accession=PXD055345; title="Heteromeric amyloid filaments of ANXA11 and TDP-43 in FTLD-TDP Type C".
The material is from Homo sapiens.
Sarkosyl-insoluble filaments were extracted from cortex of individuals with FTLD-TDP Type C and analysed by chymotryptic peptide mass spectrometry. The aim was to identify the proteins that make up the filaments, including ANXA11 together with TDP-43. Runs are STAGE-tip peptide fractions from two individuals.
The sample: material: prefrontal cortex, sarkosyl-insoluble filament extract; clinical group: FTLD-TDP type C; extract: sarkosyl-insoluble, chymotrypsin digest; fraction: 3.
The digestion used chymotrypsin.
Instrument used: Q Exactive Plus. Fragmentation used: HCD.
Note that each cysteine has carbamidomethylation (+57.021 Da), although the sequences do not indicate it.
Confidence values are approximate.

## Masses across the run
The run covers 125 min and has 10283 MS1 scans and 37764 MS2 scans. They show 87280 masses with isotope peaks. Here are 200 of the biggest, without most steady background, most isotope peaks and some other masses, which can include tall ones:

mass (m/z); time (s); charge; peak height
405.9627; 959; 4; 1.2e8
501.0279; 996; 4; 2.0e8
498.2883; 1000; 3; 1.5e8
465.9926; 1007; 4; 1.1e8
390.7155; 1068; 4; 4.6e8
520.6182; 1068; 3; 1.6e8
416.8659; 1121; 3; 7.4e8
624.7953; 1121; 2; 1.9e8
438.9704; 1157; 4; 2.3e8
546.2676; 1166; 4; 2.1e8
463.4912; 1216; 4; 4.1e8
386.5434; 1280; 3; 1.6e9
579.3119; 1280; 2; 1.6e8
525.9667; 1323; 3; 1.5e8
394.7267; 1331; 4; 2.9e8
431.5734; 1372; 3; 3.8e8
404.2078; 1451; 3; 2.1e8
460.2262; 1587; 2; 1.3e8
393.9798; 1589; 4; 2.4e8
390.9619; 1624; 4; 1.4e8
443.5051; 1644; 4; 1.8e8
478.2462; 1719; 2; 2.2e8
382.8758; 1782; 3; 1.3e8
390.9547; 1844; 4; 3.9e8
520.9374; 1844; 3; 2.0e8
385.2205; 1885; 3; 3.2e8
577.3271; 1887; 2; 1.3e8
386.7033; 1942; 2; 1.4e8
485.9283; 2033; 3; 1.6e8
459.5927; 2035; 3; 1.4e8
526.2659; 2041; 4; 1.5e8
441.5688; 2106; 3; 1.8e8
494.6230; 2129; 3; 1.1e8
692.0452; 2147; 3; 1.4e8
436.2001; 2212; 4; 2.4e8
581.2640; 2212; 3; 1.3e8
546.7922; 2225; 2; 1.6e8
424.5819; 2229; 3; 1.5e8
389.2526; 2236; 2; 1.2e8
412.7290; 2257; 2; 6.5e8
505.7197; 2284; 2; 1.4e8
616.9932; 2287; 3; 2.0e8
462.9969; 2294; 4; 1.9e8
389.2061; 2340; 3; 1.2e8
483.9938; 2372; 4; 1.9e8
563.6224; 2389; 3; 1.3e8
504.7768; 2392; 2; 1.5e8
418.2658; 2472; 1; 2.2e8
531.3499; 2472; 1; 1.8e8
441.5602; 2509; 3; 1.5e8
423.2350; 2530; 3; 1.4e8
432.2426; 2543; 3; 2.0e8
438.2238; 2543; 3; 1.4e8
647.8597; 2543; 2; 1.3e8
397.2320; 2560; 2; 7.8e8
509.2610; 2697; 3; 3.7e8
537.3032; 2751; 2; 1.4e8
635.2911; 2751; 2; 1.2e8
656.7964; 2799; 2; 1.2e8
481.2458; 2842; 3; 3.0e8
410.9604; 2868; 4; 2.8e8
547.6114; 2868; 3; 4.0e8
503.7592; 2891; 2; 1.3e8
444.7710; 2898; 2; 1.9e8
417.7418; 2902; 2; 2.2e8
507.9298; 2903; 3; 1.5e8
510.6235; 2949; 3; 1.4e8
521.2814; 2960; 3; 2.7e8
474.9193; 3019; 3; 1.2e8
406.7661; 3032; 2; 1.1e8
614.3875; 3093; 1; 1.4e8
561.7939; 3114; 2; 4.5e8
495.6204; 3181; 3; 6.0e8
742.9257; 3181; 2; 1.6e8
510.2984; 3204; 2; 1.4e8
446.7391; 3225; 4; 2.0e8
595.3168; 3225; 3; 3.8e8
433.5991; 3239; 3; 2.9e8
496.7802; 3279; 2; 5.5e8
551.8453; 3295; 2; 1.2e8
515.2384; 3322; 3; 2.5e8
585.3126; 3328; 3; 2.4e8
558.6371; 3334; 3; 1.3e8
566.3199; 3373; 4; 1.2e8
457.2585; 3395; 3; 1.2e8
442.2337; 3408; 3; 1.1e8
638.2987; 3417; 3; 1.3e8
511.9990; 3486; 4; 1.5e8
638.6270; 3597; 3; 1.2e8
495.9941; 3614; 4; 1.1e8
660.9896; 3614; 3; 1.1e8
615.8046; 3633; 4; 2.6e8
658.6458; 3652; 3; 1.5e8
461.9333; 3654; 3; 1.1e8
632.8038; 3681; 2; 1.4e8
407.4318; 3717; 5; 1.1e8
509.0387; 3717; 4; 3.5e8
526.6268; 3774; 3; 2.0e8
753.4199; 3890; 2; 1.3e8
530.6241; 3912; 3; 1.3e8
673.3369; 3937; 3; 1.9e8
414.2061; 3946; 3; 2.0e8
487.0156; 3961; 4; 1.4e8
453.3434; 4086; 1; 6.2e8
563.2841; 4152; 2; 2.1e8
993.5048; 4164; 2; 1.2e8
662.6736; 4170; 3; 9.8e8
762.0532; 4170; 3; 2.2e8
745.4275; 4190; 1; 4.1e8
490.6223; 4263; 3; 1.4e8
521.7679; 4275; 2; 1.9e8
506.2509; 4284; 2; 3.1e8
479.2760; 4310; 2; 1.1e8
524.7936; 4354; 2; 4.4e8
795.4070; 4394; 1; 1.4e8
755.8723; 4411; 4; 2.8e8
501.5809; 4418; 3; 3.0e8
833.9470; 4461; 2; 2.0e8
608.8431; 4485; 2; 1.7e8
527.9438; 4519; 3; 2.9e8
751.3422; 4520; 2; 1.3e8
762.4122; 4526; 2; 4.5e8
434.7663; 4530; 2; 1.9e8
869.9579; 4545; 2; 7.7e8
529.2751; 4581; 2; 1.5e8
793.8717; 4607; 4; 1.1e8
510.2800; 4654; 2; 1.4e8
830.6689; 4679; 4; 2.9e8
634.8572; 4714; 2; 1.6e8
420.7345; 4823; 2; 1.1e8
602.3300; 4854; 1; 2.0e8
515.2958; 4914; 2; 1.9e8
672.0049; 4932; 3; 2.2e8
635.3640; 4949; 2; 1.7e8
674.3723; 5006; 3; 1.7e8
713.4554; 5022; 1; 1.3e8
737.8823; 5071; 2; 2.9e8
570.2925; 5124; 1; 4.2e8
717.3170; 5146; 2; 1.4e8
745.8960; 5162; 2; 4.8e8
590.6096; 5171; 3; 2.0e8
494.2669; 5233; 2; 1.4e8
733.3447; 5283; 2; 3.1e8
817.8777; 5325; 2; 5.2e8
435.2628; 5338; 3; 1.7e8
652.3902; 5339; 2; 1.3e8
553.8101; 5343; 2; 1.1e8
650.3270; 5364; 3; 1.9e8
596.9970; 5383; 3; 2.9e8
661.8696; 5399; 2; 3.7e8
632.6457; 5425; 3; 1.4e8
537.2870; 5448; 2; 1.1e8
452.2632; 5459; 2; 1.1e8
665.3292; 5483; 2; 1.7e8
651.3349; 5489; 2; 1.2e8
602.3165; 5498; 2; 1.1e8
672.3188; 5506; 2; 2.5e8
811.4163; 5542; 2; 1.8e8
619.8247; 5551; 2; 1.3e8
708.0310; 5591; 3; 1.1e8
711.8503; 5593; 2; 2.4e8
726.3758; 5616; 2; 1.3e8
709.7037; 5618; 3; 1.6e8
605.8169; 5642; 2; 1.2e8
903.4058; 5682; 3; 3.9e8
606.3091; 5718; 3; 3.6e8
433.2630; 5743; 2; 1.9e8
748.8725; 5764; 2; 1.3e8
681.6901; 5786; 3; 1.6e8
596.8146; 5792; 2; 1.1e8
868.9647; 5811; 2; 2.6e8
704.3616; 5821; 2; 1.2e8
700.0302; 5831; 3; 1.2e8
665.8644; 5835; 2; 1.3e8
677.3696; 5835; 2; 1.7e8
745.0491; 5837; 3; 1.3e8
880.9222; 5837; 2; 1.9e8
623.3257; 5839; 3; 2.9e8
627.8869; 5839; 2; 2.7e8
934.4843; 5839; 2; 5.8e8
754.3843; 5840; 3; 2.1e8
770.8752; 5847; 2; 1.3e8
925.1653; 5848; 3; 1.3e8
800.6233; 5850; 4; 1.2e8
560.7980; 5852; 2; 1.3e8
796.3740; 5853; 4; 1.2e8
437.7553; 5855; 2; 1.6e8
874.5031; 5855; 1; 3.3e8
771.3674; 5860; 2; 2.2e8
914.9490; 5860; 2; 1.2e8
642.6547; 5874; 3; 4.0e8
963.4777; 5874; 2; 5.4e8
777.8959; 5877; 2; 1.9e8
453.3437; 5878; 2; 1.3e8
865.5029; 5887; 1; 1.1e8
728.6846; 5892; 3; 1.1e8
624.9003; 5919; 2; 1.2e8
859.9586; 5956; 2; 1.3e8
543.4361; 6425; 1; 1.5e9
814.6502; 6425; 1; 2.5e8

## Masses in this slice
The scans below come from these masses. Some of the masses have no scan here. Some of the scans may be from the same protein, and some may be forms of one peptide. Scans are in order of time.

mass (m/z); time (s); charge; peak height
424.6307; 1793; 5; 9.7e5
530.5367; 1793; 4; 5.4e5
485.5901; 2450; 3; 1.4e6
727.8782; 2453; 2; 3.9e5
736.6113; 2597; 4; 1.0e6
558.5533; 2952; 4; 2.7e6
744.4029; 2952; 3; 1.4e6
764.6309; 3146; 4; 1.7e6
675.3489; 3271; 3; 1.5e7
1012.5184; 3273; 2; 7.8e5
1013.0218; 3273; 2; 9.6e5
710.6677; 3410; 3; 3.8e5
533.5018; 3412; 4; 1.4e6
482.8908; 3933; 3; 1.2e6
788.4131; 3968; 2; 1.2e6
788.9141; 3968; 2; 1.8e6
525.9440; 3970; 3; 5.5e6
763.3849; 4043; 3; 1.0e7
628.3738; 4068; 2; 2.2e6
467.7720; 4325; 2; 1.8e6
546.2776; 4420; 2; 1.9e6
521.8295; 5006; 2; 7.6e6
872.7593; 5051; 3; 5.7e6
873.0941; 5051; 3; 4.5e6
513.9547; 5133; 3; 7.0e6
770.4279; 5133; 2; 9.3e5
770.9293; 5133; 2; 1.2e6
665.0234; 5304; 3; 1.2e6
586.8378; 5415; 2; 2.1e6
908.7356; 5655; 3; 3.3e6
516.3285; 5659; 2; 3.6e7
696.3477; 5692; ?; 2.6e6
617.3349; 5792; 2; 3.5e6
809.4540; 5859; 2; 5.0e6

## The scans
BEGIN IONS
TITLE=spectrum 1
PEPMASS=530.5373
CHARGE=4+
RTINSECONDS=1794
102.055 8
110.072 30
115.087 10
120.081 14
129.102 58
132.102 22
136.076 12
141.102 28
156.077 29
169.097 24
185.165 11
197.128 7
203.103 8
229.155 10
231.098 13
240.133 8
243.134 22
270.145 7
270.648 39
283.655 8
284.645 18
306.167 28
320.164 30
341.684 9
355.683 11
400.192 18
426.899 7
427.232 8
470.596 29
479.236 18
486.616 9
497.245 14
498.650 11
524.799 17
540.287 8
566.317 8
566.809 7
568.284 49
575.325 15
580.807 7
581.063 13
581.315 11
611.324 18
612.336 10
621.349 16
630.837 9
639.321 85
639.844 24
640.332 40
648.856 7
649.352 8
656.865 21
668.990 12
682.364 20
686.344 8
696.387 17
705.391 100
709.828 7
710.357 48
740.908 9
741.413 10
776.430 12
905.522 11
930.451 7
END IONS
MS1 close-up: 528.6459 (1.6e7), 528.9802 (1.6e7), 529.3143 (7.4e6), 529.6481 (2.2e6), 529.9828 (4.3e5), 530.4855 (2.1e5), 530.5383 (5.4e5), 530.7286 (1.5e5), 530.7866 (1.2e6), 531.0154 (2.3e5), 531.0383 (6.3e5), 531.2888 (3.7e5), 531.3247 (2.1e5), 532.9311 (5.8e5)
Sequences that fit:
1. AGRDPAAAPATGNKKTHLTEL - almost certain
From: 2-oxoglutarate dehydrogenase complex component E1 (OGDH, Q02218)
Peak assignments: 132.10 is y1+, 612.34 is y5+, 621.35 is y11++, 656.87 is y12++, 705.39 is y13++, 470.60 is y13+++, 740.91 is y14++, 776.43 is y15++, 400.19 is b4+, 497.25 is b5+, 568.28 is b6+, 284.65 is b6++, 639.32 is b7+, 320.16 is b7++, 710.36 is b8+, 355.68 is b8++, 243.13 is y2-H2O+, 696.39 is y13-H2O++, 479.24 is b5-H2O+, 540.29 is a6+, 611.32 is a7+, 682.36 is a8+, 141.10 is int PA-CO, 169.10 is int PA, 203.10 is int TE-CO, 231.10 is int TE, 240.13 is int PAA, 270.15 is int PAT, 102.06 is Imm-E, 110.07 is Imm-H, 741.41 is y14++ 13C

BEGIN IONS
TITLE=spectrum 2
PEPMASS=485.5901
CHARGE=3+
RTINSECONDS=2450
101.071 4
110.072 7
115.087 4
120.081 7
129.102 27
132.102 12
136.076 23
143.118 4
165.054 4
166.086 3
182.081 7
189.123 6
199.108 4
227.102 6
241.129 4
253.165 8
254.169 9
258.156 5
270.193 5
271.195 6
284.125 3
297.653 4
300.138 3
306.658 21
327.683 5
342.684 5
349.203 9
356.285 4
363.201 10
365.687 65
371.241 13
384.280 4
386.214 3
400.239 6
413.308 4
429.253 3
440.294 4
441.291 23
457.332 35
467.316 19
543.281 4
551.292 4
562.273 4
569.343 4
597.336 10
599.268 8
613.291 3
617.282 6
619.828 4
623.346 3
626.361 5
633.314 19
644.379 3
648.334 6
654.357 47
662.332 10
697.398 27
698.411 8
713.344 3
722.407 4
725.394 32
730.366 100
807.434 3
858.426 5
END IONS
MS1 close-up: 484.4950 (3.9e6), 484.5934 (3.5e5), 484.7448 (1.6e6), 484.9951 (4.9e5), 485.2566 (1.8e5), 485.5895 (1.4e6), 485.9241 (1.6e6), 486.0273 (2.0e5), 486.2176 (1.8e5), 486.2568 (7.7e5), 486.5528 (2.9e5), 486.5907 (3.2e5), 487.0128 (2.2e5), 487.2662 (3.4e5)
Sequences that fit:
1. TRLPEGAPARGCGL - almost certain
From: Kelch repeat and BTB domain-containing protein 11 (KBTBD11, O94819)
Peak assignments: 132.10 is y1+, 189.12 is y2+, 562.27 is y5+, 633.31 is y6+, 730.37 is y7+, 365.69 is y7++, 858.43 is y9+, 258.16 is b2+, 371.24 is b3+, 597.34 is b5+, 654.36 is b6+, 327.68 is b6++, 725.39 is b7+, 363.20 is b7++, 662.33 is b13++, 713.34 is y7-NH3+, 241.13 is b2-NH3+, 569.34 is a5+, 626.36 is a6+, 697.40 is a7+, 199.11 is int PE-CO, 227.10 is int PE, 270.19 is int RL, 284.13 is int PEG, 599.27 is int PARGCG

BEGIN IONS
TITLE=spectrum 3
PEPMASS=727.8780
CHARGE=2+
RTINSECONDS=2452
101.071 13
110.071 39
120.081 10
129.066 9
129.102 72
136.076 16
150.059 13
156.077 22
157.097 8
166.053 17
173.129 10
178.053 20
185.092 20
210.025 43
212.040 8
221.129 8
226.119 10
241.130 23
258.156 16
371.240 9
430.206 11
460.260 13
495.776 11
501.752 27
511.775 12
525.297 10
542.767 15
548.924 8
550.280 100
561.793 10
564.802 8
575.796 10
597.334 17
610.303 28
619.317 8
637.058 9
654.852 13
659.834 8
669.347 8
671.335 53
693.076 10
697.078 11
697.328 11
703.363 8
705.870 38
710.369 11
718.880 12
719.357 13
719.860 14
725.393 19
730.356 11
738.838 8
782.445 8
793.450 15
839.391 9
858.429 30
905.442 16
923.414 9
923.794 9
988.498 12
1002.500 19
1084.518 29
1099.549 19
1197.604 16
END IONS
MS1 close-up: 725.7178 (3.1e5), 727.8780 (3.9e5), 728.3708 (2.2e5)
Same neutral mass as scan 2, in a different charge state and at about the same time. Shared peaks include that scan's b2+, b3+, b5+, b7+ and y9+.
Sequences that fit:
1. TRLPEGAPARGCGL - highly likely
From: Kelch repeat and BTB domain-containing protein 11 (KBTBD11, O94819)
Peak assignments: 858.43 is y9+, 1084.52 is y11+, 542.77 is y11++, 1197.60 is y12+, 258.16 is b2+, 371.24 is b3+, 597.33 is b5+, 725.39 is b7+, 525.30 is b10++, 241.13 is b2-NH3+, 718.88 is prec-H2O++

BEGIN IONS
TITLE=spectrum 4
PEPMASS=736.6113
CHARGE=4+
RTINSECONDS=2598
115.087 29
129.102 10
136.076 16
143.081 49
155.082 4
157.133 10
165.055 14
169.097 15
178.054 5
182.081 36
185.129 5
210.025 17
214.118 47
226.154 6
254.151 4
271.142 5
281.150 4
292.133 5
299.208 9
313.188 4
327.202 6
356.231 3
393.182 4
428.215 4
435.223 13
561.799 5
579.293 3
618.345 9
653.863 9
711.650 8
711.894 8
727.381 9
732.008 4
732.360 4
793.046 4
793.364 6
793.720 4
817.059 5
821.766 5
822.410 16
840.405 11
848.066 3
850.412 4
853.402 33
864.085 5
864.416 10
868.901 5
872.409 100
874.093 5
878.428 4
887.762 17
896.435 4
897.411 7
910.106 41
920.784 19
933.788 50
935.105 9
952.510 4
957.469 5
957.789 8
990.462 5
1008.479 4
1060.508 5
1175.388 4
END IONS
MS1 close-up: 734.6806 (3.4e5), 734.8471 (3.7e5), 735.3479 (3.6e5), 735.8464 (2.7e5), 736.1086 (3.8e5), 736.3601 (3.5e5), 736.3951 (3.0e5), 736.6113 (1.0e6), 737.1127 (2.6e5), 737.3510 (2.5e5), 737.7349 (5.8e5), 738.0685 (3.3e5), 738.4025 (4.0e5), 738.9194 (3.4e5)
Sequences that fit:
1. AAALGPAGERAGSRPQSPSGDADARGDAAVY isolated at M+2 - highly likely
From: Kelch repeat and BTB domain-containing protein 11 (KBTBD11, O94819)
Peak assignments: 182.08 is y1+, 281.15 is y2+, 822.41 is y8+, 1008.48 is y10+, 853.40 is y26+++, 872.41 is y27+++, 910.11 is y28+++, 933.79 is y29+++, 957.47 is y30+++, 143.08 is b2+, 214.12 is b3+, 327.20 is b4+, 1060.51 is b23++, 840.41 is b27+++, 864.09 is b28+++, 887.76 is b29+++, 920.78 is b30+++, 990.46 is y10-H2O+, 115.09 is a2+, 299.21 is a4+, 155.08 is int GP, 157.13 is int AL-CO, 169.10 is int PA, 185.13 is int AL, 313.19 is int AALG, 136.08 is Imm-Y, 864.42 is b28+++ 13C

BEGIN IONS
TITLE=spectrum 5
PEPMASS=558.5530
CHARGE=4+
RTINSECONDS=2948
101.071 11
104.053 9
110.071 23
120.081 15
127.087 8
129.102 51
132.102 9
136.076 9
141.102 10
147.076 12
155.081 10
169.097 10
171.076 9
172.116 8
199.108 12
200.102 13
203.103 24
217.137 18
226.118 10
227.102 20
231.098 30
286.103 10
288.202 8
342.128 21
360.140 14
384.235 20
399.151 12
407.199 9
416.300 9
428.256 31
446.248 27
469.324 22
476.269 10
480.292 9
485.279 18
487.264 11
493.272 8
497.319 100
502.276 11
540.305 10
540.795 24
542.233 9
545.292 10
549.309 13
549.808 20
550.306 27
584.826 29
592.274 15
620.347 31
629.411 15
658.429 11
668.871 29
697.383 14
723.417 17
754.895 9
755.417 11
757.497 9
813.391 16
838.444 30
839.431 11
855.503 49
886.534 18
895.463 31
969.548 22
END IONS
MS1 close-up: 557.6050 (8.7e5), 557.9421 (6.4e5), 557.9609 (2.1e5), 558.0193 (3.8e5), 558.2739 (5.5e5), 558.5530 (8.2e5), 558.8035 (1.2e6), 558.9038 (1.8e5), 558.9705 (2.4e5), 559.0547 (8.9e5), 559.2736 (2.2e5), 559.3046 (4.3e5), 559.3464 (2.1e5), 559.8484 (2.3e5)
Sequences that fit:
1. QRVIPEDGPAAQNPENVKRL - almost certain
From: 2-oxoglutarate dehydrogenase complex component E1 (OGDH, Q02218)
Peak assignments: 132.10 is y1+, 288.20 is y2+, 416.30 is y3+, 629.41 is y5+, 855.50 is y7+, 428.26 is y7++, 969.55 is y8+, 485.28 is y8++, 549.31 is y9++, 584.83 is y10++, 620.35 is y11++, 668.87 is y12++, 446.25 is y12+++, 697.38 is y13++, 754.90 is y14++, 384.24 is b3+, 497.32 is b4+, 723.42 is b6+, 838.44 is b7+, 895.46 is b8+, 476.27 is y8-H2O++, 540.31 is y9-H2O++, 540.80 is y9-NH3++, 480.29 is b4-NH3+, 101.07 is a1+, 469.32 is a4+, 127.09 is int GP-CO, 141.10 is int PA-CO, 155.08 is int GP, 169.10 is int PA, 199.11 is int PE-CO, 200.10 is int AQ, 226.12 is int GPA, 227.10 is int PE, 342.13 is int PED, 399.15 is int PEDG

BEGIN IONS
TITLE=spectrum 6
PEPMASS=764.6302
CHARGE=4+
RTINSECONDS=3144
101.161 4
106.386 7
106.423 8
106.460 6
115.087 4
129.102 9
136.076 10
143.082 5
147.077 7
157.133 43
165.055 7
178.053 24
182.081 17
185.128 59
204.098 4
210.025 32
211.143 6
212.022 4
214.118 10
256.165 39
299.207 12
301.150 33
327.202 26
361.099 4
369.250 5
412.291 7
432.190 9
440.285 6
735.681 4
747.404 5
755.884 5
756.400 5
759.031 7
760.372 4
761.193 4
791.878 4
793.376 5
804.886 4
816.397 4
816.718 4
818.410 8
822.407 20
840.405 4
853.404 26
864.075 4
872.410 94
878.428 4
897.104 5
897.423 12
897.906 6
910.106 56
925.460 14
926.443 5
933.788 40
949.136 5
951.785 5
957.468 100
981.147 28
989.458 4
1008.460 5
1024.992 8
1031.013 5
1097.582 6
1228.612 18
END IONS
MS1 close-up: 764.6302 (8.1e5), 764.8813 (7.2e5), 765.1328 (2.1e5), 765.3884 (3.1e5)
Sequences that fit:
1. LAAALGPAGERAGSRPQSPSGDADARGDAAVY isolated at M+1 - highly likely
From: Kelch repeat and BTB domain-containing protein 11 (KBTBD11, O94819)
Peak assignments: 182.08 is y1+, 822.41 is y8+, 1008.46 is y10+, 853.40 is y26+++, 872.41 is y27+++, 910.11 is y28+++, 933.79 is y29+++, 957.47 is y30+++, 981.15 is y31+++, 185.13 is b2+, 256.17 is b3+, 327.20 is b4+, 440.29 is b5+, 925.46 is b30+++, 157.13 is a2+, 299.21 is a4+, 412.29 is a5+, 115.09 is int AA-CO, 143.08 is int AA, 214.12 is int AAA, 136.08 is Imm-Y

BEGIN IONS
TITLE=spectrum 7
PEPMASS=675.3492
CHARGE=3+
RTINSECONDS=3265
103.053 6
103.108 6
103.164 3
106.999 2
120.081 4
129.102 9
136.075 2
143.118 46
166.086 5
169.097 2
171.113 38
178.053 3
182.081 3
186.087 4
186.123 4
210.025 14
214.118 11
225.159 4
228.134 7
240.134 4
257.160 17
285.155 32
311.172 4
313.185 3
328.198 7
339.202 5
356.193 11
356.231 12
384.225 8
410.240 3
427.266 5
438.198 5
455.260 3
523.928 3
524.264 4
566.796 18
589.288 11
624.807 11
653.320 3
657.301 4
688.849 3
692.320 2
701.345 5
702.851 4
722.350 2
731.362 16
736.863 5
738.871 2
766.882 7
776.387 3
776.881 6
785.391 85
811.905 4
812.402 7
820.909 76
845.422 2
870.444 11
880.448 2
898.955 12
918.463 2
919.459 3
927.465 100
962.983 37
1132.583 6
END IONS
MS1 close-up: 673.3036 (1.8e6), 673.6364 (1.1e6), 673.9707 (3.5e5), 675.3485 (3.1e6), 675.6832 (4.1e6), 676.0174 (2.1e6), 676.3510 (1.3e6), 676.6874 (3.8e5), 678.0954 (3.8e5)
Sequences that fit:
1. VAGGVAPAGPDGRARPSDQVF - almost certain
From: Kelch repeat and BTB domain-containing protein 11 (KBTBD11, O94819)
Peak assignments: 166.09 is y1+, 692.32 is y6+, 919.46 is y8+, 1132.58 is y10+, 566.80 is y10++, 701.35 is y13++, 736.86 is y14++, 785.39 is y15++, 820.91 is y16++, 870.44 is y17++, 898.96 is y18++, 927.47 is y19++, 962.98 is y20++, 171.11 is b2+, 228.13 is b3+, 285.16 is b4+, 384.23 is b5+, 455.26 is b6+, 880.45 is b19++, 776.39 is y15-H2O++, 776.88 is y15-NH3++, 811.91 is y16-H2O++, 812.40 is y16-NH3++, 918.46 is y19-H2O++, 143.12 is a2+, 257.16 is a4+, 356.23 is a5+, 427.27 is a6+, 169.10 is int AP, 186.09 is int AGG, 214.12 is int GGV, 240.13 is int APA, 339.20 is int VAPA, 438.20 is int PAGPD, 120.08 is Imm-F

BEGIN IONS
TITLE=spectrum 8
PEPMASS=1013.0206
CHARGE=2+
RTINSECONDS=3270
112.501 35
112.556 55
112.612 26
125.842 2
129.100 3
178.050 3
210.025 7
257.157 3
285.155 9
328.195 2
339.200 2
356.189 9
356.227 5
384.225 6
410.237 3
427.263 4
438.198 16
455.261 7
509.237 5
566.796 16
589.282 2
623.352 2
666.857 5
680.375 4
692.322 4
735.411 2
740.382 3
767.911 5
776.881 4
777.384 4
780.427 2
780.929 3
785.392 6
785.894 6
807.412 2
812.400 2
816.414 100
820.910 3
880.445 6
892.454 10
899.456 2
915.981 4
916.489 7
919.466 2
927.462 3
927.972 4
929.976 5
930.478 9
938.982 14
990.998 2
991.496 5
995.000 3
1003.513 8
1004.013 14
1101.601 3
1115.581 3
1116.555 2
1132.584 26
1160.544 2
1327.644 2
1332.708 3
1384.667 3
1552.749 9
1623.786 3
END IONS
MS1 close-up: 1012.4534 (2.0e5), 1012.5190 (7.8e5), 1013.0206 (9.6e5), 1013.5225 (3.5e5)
Sequences that fit:
1. VAGGVAPAGPDGRARPSDQVF isolated at M+1 - almost certain
From: Kelch repeat and BTB domain-containing protein 11 (KBTBD11, O94819)
Peak assignments: 692.32 is y6+, 919.47 is y8+, 1132.58 is y10+, 566.80 is y10++, 785.39 is y15++, 820.91 is y16++, 927.46 is y19++, 285.16 is b4+, 384.23 is b5+, 455.26 is b6+, 623.35 is b8+, 680.38 is b9+, 892.45 is b11+, 1332.71 is b15+, 666.86 is b15++, 816.41 is b18++, 880.45 is b19++, 929.98 is b20++, 1327.64 is y12-NH3+, 1384.67 is y13-NH3+, 1552.75 is y15-NH3+, 776.88 is y15-NH3++, 1623.79 is y16-NH3+, 812.40 is y16-NH3++, 807.41 is b18-H2O++, 356.23 is a5+, 427.26 is a6+, 1003.51 is prec-H2O++, 1004.01 is prec-NH3++, 339.20 is int VAPA, 438.20 is int PAGPD, 777.38 is y15-NH3++ 13C, 785.89 is y15++ 13C, 930.48 is b20++ 13C

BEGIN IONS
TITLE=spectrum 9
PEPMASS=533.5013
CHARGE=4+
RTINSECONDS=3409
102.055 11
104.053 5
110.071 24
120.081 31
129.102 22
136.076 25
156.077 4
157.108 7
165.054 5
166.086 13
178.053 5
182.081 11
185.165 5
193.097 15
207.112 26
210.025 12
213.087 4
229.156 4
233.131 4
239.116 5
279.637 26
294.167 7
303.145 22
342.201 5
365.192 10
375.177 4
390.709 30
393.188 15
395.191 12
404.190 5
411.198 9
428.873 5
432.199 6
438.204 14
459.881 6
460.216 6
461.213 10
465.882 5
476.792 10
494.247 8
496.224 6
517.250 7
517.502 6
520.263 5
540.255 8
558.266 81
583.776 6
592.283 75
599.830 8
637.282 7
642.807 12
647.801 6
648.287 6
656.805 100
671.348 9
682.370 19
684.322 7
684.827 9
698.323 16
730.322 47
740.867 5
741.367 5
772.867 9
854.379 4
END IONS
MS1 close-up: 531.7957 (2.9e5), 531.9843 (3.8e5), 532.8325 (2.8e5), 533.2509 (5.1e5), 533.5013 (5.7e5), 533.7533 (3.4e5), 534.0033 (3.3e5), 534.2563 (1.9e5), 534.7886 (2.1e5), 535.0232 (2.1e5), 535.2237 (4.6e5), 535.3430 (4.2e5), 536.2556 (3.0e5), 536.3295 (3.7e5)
Sequences that fit:
1. RHPEARSSFDEM[Oxidation]LPGTHF isolated at M+1 - almost certain
From: 2-oxoglutarate dehydrogenase complex component E1 (OGDH, Q02218)
Peak assignments: 166.09 is y1+, 303.15 is y2+, 404.19 is y3+, 461.21 is y4+, 558.27 is y5+, 279.64 is y5++, 671.35 is y6+, 294.17 is b2+, 520.26 is b4+, 592.28 is b10++, 395.19 is b10+++, 656.81 is b11++, 438.20 is b11+++, 730.32 is b12++, 540.26 is y5-H2O+, 647.80 is b11-H2O++, 648.29 is b11-NH3++, 517.25 is prec-CH4SO++++, 393.19 is int PGTH, 102.06 is Imm-E, 104.05 is Imm-M, 110.07 is Imm-H, 120.08 is Imm-F, 517.50 is prec-CH4SO++++ 13C

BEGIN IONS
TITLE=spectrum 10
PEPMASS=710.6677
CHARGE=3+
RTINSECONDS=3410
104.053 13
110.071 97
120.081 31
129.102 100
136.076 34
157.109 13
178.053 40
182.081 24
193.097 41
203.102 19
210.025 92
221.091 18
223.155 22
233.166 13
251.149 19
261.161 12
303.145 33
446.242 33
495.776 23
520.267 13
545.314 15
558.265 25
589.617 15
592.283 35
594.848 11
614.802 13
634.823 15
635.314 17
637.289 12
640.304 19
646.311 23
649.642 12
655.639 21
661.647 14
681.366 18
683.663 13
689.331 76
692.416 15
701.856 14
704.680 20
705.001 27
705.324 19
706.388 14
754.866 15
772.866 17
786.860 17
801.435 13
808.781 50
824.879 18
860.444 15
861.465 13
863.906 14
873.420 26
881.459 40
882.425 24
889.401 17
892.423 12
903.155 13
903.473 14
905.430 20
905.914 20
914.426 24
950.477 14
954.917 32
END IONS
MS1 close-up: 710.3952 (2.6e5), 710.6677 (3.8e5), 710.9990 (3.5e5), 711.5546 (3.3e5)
Sequences that fit:
1. RHPEARSSFDEM[Oxidation]LPGTHF - highly likely
From: 2-oxoglutarate dehydrogenase complex component E1 (OGDH, Q02218)
Peak assignments: 303.15 is y2+, 558.27 is y5+, 520.27 is b4+, 592.28 is b10++, 786.86 is b13++, 863.91 is b15++, 914.43 is b16++, 905.43 is b16-H2O++, 905.91 is b16-NH3++, 689.33 is prec-CH4SO+++, 104.05 is Imm-M, 110.07 is Imm-H, 120.08 is Imm-F

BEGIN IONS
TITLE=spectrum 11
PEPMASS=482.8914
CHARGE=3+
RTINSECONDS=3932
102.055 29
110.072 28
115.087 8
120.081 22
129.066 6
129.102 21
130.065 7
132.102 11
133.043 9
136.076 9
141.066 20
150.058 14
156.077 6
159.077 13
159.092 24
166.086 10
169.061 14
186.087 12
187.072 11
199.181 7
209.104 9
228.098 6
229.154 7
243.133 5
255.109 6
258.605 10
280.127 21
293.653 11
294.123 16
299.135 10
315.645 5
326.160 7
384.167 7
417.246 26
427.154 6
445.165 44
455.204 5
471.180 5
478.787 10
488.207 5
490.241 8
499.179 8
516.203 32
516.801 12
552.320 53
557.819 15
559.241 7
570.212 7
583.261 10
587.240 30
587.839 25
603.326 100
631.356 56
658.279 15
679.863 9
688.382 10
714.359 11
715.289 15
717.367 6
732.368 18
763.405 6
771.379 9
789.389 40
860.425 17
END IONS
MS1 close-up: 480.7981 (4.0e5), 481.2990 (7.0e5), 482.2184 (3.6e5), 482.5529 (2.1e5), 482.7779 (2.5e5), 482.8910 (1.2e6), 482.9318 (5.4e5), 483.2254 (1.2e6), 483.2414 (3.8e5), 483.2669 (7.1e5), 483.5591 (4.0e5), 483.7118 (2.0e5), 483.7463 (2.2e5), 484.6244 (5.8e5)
Sequences that fit:
1. CFHAAAGEWREL - almost certain
From: Kelch repeat and BTB domain-containing protein 11 (KBTBD11, O94819)
Peak assignments: 132.10 is y1+, 417.25 is y3+, 603.33 is y4+, 732.37 is y5+, 789.39 is y6+, 860.43 is y7+, 445.17 is b3+, 516.20 is b4+, 258.61 is b4++, 587.24 is b5+, 294.12 is b5++, 658.28 is b6+, 243.13 is y2-H2O+, 293.65 is y4-NH3++, 714.36 is y5-H2O+, 771.38 is y6-H2O+, 427.15 is b3-H2O+, 133.04 is a1+, 488.21 is a4+, 559.24 is a5+, 129.07 is int AG, 159.08 is int GE-CO, 169.06 is int GE-H2O, 187.07 is int GE, 209.10 is int HA, 102.06 is Imm-E, 110.07 is Imm-H, 120.08 is Imm-F, 159.09 is Imm-W

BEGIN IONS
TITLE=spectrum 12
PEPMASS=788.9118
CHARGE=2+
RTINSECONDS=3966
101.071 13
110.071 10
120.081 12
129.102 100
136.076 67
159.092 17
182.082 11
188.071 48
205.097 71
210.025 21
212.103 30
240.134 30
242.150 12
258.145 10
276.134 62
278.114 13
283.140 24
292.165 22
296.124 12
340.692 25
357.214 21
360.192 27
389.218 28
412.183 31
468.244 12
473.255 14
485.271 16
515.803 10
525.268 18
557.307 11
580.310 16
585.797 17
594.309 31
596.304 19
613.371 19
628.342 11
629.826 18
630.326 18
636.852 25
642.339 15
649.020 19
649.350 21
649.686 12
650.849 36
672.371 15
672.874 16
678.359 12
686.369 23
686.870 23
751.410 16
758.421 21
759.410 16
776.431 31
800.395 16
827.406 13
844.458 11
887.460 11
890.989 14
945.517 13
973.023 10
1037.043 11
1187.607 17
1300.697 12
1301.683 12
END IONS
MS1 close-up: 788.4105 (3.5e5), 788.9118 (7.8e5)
Sequences that fit:
1. KEVQKYPNAELAW isolated at M+1 - almost certain
From: 2-oxoglutarate dehydrogenase complex component E1 (OGDH, Q02218)
Peak assignments: 205.10 is y1+, 276.13 is y2+, 389.22 is y3+, 800.40 is y7+, 258.15 is b2+, 357.21 is b3+, 485.27 is b4+, 613.37 is b5+, 776.43 is b6+, 1187.61 is b10+, 594.31 is b10++, 1300.70 is b11+, 650.85 is b11++, 686.37 is b12++, 240.13 is b2-H2O+, 468.24 is b4-NH3+, 758.42 is b6-H2O+, 759.41 is b6-NH3+, 585.80 is b10-NH3++, 642.34 is b11-NH3++, 212.10 is int PN, 283.14 is int PNA, 292.17 is int KY, 412.18 is int PNAE, 525.27 is int PNAEL, 596.30 is int PNAELA, 101.07 is Imm-Q, 136.08 is Imm-Y, 159.09 is Imm-W, 686.87 is b12++ 13C

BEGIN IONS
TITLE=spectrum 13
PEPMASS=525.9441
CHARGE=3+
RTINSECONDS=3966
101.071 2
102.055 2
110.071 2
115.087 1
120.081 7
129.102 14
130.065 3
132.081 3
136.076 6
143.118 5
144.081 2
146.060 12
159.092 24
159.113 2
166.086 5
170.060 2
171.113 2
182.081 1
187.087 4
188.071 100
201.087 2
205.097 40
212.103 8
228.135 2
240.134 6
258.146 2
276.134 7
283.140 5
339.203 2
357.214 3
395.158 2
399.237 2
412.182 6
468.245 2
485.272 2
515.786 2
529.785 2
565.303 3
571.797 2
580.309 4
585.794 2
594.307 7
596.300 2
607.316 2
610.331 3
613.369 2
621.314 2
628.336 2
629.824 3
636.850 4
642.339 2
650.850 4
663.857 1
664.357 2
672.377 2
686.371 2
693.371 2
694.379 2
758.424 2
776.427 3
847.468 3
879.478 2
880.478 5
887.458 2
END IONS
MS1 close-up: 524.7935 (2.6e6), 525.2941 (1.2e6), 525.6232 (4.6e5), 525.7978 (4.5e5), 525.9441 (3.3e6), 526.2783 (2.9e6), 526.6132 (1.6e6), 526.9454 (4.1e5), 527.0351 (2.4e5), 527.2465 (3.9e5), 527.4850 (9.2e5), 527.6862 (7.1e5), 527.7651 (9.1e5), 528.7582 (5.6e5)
Sequences that fit:
1. KEVQKYPNAELAW - almost certain
From: 2-oxoglutarate dehydrogenase complex component E1 (OGDH, Q02218)
Peak assignments: 205.10 is y1+, 276.13 is y2+, 258.15 is b2+, 357.21 is b3+, 485.27 is b4+, 613.37 is b5+, 776.43 is b6+, 529.79 is b9++, 594.31 is b10++, 650.85 is b11++, 686.37 is b12++, 187.09 is y1-H2O+, 240.13 is b2-H2O+, 339.20 is b3-H2O+, 468.25 is b4-NH3+, 758.42 is b6-H2O+, 585.79 is b10-NH3++, 642.34 is b11-NH3++, 283.14 is int PNA, 412.18 is int PNAE, 101.07 is Imm-Q, 102.06 is Imm-E, 136.08 is Imm-Y, 159.09 is Imm-W

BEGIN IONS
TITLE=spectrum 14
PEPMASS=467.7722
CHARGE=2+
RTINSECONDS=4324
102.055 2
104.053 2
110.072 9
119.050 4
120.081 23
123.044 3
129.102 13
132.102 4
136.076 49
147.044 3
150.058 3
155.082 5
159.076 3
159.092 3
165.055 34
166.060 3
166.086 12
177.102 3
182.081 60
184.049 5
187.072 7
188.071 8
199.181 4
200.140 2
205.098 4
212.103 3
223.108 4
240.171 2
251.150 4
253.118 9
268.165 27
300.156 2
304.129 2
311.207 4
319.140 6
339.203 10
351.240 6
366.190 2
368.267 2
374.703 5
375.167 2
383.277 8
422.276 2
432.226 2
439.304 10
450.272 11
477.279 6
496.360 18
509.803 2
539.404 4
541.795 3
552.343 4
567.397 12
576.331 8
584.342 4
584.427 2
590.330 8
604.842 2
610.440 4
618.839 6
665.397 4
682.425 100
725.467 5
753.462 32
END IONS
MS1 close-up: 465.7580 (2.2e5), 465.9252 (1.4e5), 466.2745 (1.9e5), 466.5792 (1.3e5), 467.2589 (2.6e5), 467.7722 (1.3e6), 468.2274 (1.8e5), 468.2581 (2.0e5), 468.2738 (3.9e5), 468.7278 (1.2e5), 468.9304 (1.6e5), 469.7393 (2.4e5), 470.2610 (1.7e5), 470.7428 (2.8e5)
Sequences that fit:
1. RLLLADAY - almost certain
From: Kelch repeat and BTB domain-containing protein 11 (KBTBD11, O94819)
Peak assignments: 182.08 is y1+, 253.12 is y2+, 383.28 is b3+, 496.36 is b4+, 567.40 is b5+, 682.43 is b6+, 753.46 is b7+, 240.17 is b4-NH3++, 665.40 is b6-NH3+, 539.40 is a5+, 725.47 is a7+, 159.08 is int AD-CO, 187.07 is int AD, 300.16 is int LAD, 136.08 is Imm-Y

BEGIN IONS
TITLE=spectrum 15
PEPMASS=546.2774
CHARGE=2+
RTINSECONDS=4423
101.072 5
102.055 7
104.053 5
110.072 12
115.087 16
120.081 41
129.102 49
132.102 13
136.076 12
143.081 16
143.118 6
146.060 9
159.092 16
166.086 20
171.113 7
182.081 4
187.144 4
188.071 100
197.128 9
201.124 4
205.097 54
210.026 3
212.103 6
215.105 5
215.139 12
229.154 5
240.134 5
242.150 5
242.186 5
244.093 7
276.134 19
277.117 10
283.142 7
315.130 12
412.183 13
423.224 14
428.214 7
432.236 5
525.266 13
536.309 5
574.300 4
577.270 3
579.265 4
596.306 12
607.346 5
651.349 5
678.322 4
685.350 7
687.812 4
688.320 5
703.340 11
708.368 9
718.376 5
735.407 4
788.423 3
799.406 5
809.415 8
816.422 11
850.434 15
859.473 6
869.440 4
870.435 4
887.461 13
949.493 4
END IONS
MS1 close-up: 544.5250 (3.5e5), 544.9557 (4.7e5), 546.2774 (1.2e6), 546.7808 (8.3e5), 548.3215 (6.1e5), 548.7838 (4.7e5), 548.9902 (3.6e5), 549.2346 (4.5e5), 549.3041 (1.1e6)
Sequences that fit:
1. KYPNAELAW - almost certain
From: 2-oxoglutarate dehydrogenase complex component E1 (OGDH, Q02218)
Peak assignments: 205.10 is y1+, 276.13 is y2+, 574.30 is b5+, 703.34 is b6+, 816.42 is b7+, 887.46 is b8+, 799.41 is b7-NH3+, 870.44 is b8-NH3+, 859.47 is a8+, 283.14 is int PNA, 315.13 is int NAE, 412.18 is int PNAE, 428.21 is int NAEL, 525.27 is int PNAEL, 596.31 is int PNAELA, 102.06 is Imm-E, 136.08 is Imm-Y, 159.09 is Imm-W

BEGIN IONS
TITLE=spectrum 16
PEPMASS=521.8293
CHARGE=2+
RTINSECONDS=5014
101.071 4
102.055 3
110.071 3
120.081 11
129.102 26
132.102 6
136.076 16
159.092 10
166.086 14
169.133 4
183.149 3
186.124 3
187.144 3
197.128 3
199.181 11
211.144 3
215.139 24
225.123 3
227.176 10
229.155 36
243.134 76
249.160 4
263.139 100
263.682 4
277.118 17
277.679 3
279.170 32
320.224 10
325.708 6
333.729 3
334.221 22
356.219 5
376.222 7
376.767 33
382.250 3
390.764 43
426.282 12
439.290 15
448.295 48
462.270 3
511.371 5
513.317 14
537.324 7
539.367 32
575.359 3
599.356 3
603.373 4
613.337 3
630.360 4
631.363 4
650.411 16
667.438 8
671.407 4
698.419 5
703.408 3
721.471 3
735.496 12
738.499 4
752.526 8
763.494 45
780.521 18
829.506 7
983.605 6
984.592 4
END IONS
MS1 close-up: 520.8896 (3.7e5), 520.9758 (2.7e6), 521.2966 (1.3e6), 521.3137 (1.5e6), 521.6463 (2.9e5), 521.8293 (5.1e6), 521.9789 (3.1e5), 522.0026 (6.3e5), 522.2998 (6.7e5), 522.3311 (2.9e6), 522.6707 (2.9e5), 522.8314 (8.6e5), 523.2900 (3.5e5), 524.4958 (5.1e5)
Sequences that fit:
1. RRQILLPF - more likely than not
From: 2-oxoglutarate dehydrogenase complex component E1 (OGDH, Q02218) (or a close relative), if the peptide is right
Peak assignments: 166.09 is y1+, 263.14 is y2+, 376.22 is y3+, 277.68 is b4++, 667.44 is b5+, 334.22 is b5++, 780.52 is b6+, 390.76 is b6++, 439.29 is b7++, 537.32 is b4-NH3+, 650.41 is b5-NH3+, 325.71 is b5-NH3++, 763.49 is b6-NH3+, 382.25 is b6-NH3++, 752.53 is a6+, 513.32 is prec-NH3++, 101.07 is Imm-Q, 120.08 is Imm-F

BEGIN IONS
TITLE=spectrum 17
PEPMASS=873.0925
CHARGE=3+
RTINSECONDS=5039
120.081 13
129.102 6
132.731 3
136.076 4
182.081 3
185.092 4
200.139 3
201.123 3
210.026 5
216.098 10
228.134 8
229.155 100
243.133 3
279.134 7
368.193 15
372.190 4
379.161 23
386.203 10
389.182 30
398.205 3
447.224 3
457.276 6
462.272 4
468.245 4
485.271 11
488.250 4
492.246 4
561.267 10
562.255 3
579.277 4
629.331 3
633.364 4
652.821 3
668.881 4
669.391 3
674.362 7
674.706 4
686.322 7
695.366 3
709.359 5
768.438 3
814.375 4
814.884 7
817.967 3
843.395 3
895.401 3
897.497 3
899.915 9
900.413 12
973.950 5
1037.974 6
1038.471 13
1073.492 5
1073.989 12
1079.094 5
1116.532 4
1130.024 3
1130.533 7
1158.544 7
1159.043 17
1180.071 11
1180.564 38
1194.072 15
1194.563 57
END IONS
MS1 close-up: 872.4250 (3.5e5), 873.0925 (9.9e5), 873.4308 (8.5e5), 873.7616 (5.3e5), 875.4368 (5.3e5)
Sequences that fit:
1. RFQPAREGEAGGDAGQGGGFEALGAPL isolated at M+2 - highly likely
From: Kelch repeat and BTB domain-containing protein 11 (KBTBD11, O94819)
Peak assignments: 229.16 is y2+, 686.32 is b13++, 814.38 is b16++, 899.92 is b19++, 1037.97 is b21++, 1073.49 is b22++, 1130.02 is b23++, 1158.54 is b24++, 1194.07 is b25++, 120.08 is Imm-F, 814.88 is b16++ 13C, 900.41 is b19++ 13C, 1038.47 is b21++ 13C, 1073.99 is b22++ 13C, 1130.53 is b23++ 13C, 1159.04 is b24++ 13C

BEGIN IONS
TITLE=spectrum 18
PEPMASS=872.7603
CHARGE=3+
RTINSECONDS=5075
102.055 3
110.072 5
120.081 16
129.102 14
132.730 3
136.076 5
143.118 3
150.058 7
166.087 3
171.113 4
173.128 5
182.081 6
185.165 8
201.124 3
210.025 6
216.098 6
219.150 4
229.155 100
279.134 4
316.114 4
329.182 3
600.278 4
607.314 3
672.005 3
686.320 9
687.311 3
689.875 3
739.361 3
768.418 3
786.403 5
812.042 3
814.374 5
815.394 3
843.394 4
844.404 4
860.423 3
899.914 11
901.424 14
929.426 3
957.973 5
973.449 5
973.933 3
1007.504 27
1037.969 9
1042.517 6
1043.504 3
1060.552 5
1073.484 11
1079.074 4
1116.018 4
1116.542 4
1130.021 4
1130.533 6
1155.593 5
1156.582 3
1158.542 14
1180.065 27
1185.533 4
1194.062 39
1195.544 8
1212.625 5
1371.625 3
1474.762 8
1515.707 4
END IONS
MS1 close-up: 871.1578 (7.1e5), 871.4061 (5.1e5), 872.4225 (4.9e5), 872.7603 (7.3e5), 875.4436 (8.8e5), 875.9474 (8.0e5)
Sequences that fit:
1. RFQPAREGEAGGDAGQGGGFEALGAPL isolated at M+1 - highly likely
From: Kelch repeat and BTB domain-containing protein 11 (KBTBD11, O94819)
Peak assignments: 229.16 is y2+, 1371.63 is b13+, 686.32 is b13++, 814.37 is b16++, 899.91 is b19++, 973.45 is b20++, 1037.97 is b21++, 1073.48 is b22++, 1130.02 is b23++, 1158.54 is b24++, 1194.06 is b25++, 1155.59 is y13-H2O+, 1156.58 is y13-NH3+, 1185.53 is b25-NH3++, 143.12 is int LG-CO, 171.11 is int LG, 316.11 is int EGE, 102.06 is Imm-E, 120.08 is Imm-F, 1130.53 is b23++ 13C

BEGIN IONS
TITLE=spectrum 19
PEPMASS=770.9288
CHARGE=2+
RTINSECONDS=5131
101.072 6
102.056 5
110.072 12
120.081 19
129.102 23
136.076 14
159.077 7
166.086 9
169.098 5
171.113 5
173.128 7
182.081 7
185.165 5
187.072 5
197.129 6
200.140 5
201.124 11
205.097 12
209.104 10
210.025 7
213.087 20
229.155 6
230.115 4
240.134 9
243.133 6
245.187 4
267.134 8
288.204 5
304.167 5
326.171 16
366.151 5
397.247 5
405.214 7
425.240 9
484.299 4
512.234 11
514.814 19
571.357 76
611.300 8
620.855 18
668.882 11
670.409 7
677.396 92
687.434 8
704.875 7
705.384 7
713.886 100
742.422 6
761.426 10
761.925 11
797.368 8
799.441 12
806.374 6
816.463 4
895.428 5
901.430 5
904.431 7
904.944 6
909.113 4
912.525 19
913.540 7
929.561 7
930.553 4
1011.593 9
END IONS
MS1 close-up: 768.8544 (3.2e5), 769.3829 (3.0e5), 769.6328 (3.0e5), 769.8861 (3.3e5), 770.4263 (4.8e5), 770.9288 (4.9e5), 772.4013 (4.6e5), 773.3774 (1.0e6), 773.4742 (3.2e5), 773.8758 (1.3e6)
Sequences that fit:
1. GEPDLVLEVSGRRL isolated at M+1 - almost certain
From: Kelch repeat and BTB domain-containing protein 11 (KBTBD11, O94819)
Peak assignments: 288.20 is y2+, 687.43 is y6+, 816.46 is y7+, 929.56 is y8+, 514.81 is y9++, 571.36 is y10++, 677.40 is y12++, 187.07 is b2+, 512.23 is b5+, 611.30 is b6+, 704.88 is b13++, 484.30 is y4-NH3+, 670.41 is y6-NH3+, 799.44 is y7-NH3+, 912.53 is y8-NH3+, 1011.59 is y9-NH3+, 668.88 is y12-NH3++, 159.08 is a2+, 761.43 is prec-H2O++, 761.93 is prec-NH3++, 213.09 is int PD, 243.13 is int LE, 326.17 is int PDL, 425.24 is int PDLV, 102.06 is Imm-E

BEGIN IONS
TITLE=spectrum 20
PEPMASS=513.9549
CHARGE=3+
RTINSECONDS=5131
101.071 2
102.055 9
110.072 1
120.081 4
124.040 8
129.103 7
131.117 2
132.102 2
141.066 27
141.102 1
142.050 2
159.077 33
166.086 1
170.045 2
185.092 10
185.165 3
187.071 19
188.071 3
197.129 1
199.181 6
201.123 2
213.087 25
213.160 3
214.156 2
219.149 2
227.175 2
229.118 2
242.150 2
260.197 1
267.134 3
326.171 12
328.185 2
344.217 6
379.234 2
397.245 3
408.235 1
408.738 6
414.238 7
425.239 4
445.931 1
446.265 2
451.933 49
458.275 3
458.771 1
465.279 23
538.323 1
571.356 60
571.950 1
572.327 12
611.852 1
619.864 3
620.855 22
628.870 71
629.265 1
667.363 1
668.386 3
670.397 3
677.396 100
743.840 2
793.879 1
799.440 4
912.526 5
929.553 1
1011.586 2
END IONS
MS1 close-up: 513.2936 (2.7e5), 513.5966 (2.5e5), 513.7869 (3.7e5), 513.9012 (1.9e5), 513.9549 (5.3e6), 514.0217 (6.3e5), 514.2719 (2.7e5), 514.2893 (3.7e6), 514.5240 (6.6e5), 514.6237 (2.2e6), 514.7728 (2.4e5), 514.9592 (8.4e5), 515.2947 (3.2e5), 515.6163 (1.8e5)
Sequences that fit:
1. GEPDLVLEVSGRRL - almost certain
From: Kelch repeat and BTB domain-containing protein 11 (KBTBD11, O94819)
Peak assignments: 132.10 is y1+, 344.22 is y6++, 408.74 is y7++, 929.55 is y8+, 465.28 is y8++, 571.36 is y10++, 628.87 is y11++, 677.40 is y12++, 451.93 is y12+++, 187.07 is b2+, 670.40 is y6-NH3+, 799.44 is y7-NH3+, 912.53 is y8-NH3+, 1011.59 is y9-NH3+, 619.86 is y11-H2O++, 668.39 is y12-H2O++, 159.08 is a2+, 185.09 is int PD-CO, 185.17 is int LV-CO, 201.12 is int DL-CO, 213.09 is int PD, 213.16 is int LV, 229.12 is int DL, 326.17 is int PDL, 328.19 is int DLV, 425.24 is int PDLV, 538.32 is int PDLVL, 667.36 is int PDLVLE, 102.06 is Imm-E

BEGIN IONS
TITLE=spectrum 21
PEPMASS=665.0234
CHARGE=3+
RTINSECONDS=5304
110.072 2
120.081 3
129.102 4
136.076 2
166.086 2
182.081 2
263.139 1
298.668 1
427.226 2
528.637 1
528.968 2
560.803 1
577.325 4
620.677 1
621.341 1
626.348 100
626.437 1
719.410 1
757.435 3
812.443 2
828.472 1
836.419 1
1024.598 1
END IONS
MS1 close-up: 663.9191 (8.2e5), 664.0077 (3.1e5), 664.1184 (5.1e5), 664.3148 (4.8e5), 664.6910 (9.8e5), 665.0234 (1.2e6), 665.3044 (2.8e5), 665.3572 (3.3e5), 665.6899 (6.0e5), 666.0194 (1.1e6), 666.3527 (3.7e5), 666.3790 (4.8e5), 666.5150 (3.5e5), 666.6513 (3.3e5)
Sequences that fit:
1. DPRADRWAPVAPLPRGAF isolated at M+1 - highly likely
From: Kelch repeat and BTB domain-containing protein 11 (KBTBD11, O94819)
Peak assignments: 166.09 is y1+, 757.44 is y7+, 828.47 is y8+, 1024.60 is y10+, 719.41 is y13++, 812.44 is y15++, 626.35 is y17+++, 120.08 is Imm-F

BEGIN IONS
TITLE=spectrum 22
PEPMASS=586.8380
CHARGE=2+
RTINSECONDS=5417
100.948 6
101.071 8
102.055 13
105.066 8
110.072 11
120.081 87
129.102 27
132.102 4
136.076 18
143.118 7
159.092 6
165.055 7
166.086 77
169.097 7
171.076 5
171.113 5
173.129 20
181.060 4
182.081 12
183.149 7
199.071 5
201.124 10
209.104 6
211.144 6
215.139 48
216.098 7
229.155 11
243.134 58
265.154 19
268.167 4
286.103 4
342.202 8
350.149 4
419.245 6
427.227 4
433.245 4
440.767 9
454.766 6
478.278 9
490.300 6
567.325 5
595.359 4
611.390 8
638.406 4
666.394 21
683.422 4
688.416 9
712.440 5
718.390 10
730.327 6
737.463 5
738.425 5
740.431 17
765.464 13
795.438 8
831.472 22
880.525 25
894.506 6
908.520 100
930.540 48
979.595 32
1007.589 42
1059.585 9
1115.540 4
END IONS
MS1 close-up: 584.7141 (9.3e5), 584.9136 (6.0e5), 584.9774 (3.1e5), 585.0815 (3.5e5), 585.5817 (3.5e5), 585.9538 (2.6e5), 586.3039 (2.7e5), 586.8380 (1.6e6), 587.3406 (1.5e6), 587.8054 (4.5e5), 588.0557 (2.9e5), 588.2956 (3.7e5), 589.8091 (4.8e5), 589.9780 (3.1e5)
Sequences that fit:
1. LEVLREPAVF - almost certain
From: Kelch repeat and BTB domain-containing protein 11 (KBTBD11, O94819)
Peak assignments: 166.09 is y1+, 265.15 is y2+, 433.25 is y4+, 718.39 is y6+, 831.47 is y7+, 930.54 is y8+, 1059.59 is y9+, 243.13 is b2+, 342.20 is b3+, 611.39 is b5+, 740.43 is b6+, 419.25 is b7++, 908.52 is b8+, 454.77 is b8++, 1007.59 is b9+, 215.14 is a2+, 712.44 is a6+, 880.53 is a8+, 979.60 is a9+, 143.12 is int AV-CO, 169.10 is int PA, 171.11 is int AV, 268.17 is int PAV, 102.06 is Imm-E, 120.08 is Imm-F

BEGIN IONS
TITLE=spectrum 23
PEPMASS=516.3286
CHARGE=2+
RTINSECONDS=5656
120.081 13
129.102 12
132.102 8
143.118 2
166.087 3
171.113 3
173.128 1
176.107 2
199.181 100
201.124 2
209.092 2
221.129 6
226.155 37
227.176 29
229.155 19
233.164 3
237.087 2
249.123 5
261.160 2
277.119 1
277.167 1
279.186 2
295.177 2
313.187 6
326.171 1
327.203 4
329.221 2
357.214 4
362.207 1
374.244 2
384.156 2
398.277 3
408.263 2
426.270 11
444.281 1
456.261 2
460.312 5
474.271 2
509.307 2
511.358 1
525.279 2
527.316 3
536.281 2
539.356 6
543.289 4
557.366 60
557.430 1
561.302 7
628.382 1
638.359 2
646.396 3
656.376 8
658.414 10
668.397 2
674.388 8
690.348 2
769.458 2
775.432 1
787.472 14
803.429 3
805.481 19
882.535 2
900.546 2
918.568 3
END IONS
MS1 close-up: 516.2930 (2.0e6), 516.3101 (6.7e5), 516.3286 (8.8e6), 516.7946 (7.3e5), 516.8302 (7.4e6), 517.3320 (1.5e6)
Sequences that fit:
1. IIFTPKSLL - almost certain
From: 2-oxoglutarate dehydrogenase complex component E1 (OGDH, Q02218) (or a close relative)
Peak assignments: 132.10 is y1+, 460.31 is y4+, 557.37 is y5+, 279.19 is y5++, 658.41 is y6+, 805.48 is y7+, 918.57 is y8+, 227.18 is b2+, 374.24 is b3+, 787.47 is b7+, 539.36 is y5-H2O+, 769.46 is b7-H2O+, 199.18 is a2+, 173.13 is int SL-CO, 201.12 is int SL, 221.13 is int FT-CO, 226.16 is int PK, 233.16 is int IF-CO, 249.12 is int FT, 261.16 is int IF, 295.18 is int PKS-H2O, 313.19 is int PKS, 327.20 is int TPK, 362.21 is int IFT, 426.27 is int PKSL, 474.27 is int FTPK, 120.08 is Imm-F

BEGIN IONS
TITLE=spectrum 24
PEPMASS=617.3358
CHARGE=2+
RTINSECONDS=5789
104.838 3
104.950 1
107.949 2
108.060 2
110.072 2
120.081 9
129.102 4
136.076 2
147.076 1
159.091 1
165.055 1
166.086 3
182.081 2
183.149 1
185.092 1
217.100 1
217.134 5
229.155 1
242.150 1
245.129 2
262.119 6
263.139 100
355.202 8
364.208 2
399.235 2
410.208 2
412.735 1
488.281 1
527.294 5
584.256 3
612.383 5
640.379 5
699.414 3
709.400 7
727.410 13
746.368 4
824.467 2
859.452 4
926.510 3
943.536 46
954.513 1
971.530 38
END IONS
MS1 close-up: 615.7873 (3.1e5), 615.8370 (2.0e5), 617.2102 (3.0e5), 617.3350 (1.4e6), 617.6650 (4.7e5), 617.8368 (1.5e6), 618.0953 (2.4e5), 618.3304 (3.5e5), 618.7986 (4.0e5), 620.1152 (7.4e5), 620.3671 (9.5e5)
Sequences that fit:
1. RLEQISPFPF - about even
2. RIEQLSPFPF - about even
I/L variants: identical fragment masses.
From: 2-oxoglutarate dehydrogenase complex component E1 (OGDH, Q02218) (or a close relative)
Peak assignments, assuming the first: 166.09 is y1+, 263.14 is y2+, 410.21 is y3+, 399.24 is b3+, 527.29 is b4+, 640.38 is b5+, 727.41 is b6+, 364.21 is b6++, 824.47 is b7+, 412.74 is b7++, 971.53 is b8+, 245.13 is y2-H2O+, 709.40 is b6-H2O+, 355.20 is b6-H2O++, 954.51 is b8-NH3+, 612.38 is a5+, 699.41 is a6+, 943.54 is a8+, 185.09 is int SP, 242.15 is int QI, 120.08 is Imm-F

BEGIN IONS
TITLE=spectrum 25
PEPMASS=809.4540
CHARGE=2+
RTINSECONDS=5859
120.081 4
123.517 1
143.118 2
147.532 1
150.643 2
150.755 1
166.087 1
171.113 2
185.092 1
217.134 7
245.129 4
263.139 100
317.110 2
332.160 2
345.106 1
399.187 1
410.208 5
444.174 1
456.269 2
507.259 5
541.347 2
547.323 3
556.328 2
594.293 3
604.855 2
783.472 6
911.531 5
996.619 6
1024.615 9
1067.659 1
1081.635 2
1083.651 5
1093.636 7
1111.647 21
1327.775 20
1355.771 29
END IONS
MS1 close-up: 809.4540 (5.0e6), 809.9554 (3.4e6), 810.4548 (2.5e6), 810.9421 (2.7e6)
Sequences that fit:
1. VAITRLEQISPFPF - about even
2. VAITRIEQLSPFPF - about even
I/L variants: identical fragment masses.
From: 2-oxoglutarate dehydrogenase complex component E1 (OGDH, Q02218) (or a close relative)
Peak assignments, assuming the first: 166.09 is y1+, 263.14 is y2+, 410.21 is y3+, 507.26 is y4+, 594.29 is y5+, 171.11 is b2+, 541.35 is b5+, 783.47 is b7+, 911.53 is b8+, 456.27 is b8++, 1024.62 is b9+, 1111.65 is b10+, 556.33 is b10++, 604.86 is b11++, 1355.77 is b12+, 245.13 is y2-H2O+, 1093.64 is b10-H2O+, 547.32 is b10-H2O++, 143.12 is a2+, 996.62 is a9+, 1083.65 is a10+, 1327.78 is a12+, 185.09 is int SP, 332.16 is int SPF, 120.08 is Imm-F

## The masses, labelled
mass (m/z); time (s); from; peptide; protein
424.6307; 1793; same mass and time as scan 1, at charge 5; AGRDPAAAPATGNKKTHLTEL; OGDH
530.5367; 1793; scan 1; AGRDPAAAPATGNKKTHLTEL; OGDH
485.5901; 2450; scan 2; TRLPEGAPARGCGL; KBTBD11
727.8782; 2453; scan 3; TRLPEGAPARGCGL; KBTBD11
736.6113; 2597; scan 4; AAALGPAGERAGSRPQSPSGDADARGDAAVY isolated at M+2; KBTBD11
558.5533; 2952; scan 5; QRVIPEDGPAAQNPENVKRL; OGDH
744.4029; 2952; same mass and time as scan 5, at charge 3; QRVIPEDGPAAQNPENVKRL; OGDH
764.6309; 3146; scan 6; LAAALGPAGERAGSRPQSPSGDADARGDAAVY isolated at M+1; KBTBD11
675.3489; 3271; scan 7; VAGGVAPAGPDGRARPSDQVF; KBTBD11
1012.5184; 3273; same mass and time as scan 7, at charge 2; VAGGVAPAGPDGRARPSDQVF; KBTBD11
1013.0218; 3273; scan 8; VAGGVAPAGPDGRARPSDQVF isolated at M+1; KBTBD11
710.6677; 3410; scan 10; RHPEARSSFDEM[Oxidation]LPGTHF; OGDH
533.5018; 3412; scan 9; RHPEARSSFDEM[Oxidation]LPGTHF isolated at M+1; OGDH
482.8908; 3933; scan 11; CFHAAAGEWREL; KBTBD11
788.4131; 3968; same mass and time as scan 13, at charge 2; KEVQKYPNAELAW; OGDH
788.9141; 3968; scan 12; KEVQKYPNAELAW isolated at M+1; OGDH
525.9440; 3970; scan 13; KEVQKYPNAELAW; OGDH
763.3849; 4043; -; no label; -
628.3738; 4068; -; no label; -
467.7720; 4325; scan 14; RLLLADAY; KBTBD11
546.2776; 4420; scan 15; KYPNAELAW; OGDH
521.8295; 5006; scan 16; RRQILLPF (uncertain); OGDH (or a close relative), if the peptide is right
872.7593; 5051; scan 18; RFQPAREGEAGGDAGQGGGFEALGAPL isolated at M+1; KBTBD11
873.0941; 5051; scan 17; RFQPAREGEAGGDAGQGGGFEALGAPL isolated at M+2; KBTBD11
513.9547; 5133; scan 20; GEPDLVLEVSGRRL; KBTBD11
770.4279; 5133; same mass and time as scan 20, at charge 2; GEPDLVLEVSGRRL; KBTBD11
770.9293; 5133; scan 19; GEPDLVLEVSGRRL isolated at M+1; KBTBD11
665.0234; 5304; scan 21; DPRADRWAPVAPLPRGAF isolated at M+1; KBTBD11
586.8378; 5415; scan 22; LEVLREPAVF; KBTBD11
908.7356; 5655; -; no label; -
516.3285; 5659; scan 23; IIFTPKSLL; OGDH (or a close relative)
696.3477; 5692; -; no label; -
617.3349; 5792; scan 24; RLEQISPFPF (I or L uncertain); OGDH (or a close relative)
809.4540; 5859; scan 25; VAITRLEQISPFPF (I or L uncertain); OGDH (or a close relative)

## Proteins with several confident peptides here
- Scans 1, 5, 9, 10, 12, 13, 15, 23, 24 and 25: 8 peptides of 2-oxoglutarate dehydrogenase complex component E1 (OGDH, Q02218). These scans cover residues 855-901, 925-938, 943-955 and 986-1006 of its 1023 residues. 3 of the peptides could also come from a close relative. Scan 16 may belong here too.
- Scans 2, 3, 4, 6, 7, 8, 11, 14, 17, 18, 19, 20, 21 and 22: 10 peptides of Kelch repeat and BTB domain-containing protein 11 (KBTBD11, O94819). These scans cover residues 138-151, 185-192, 264-273, 297-354, 363-383, 429-446 and 572-598 of its 623 residues.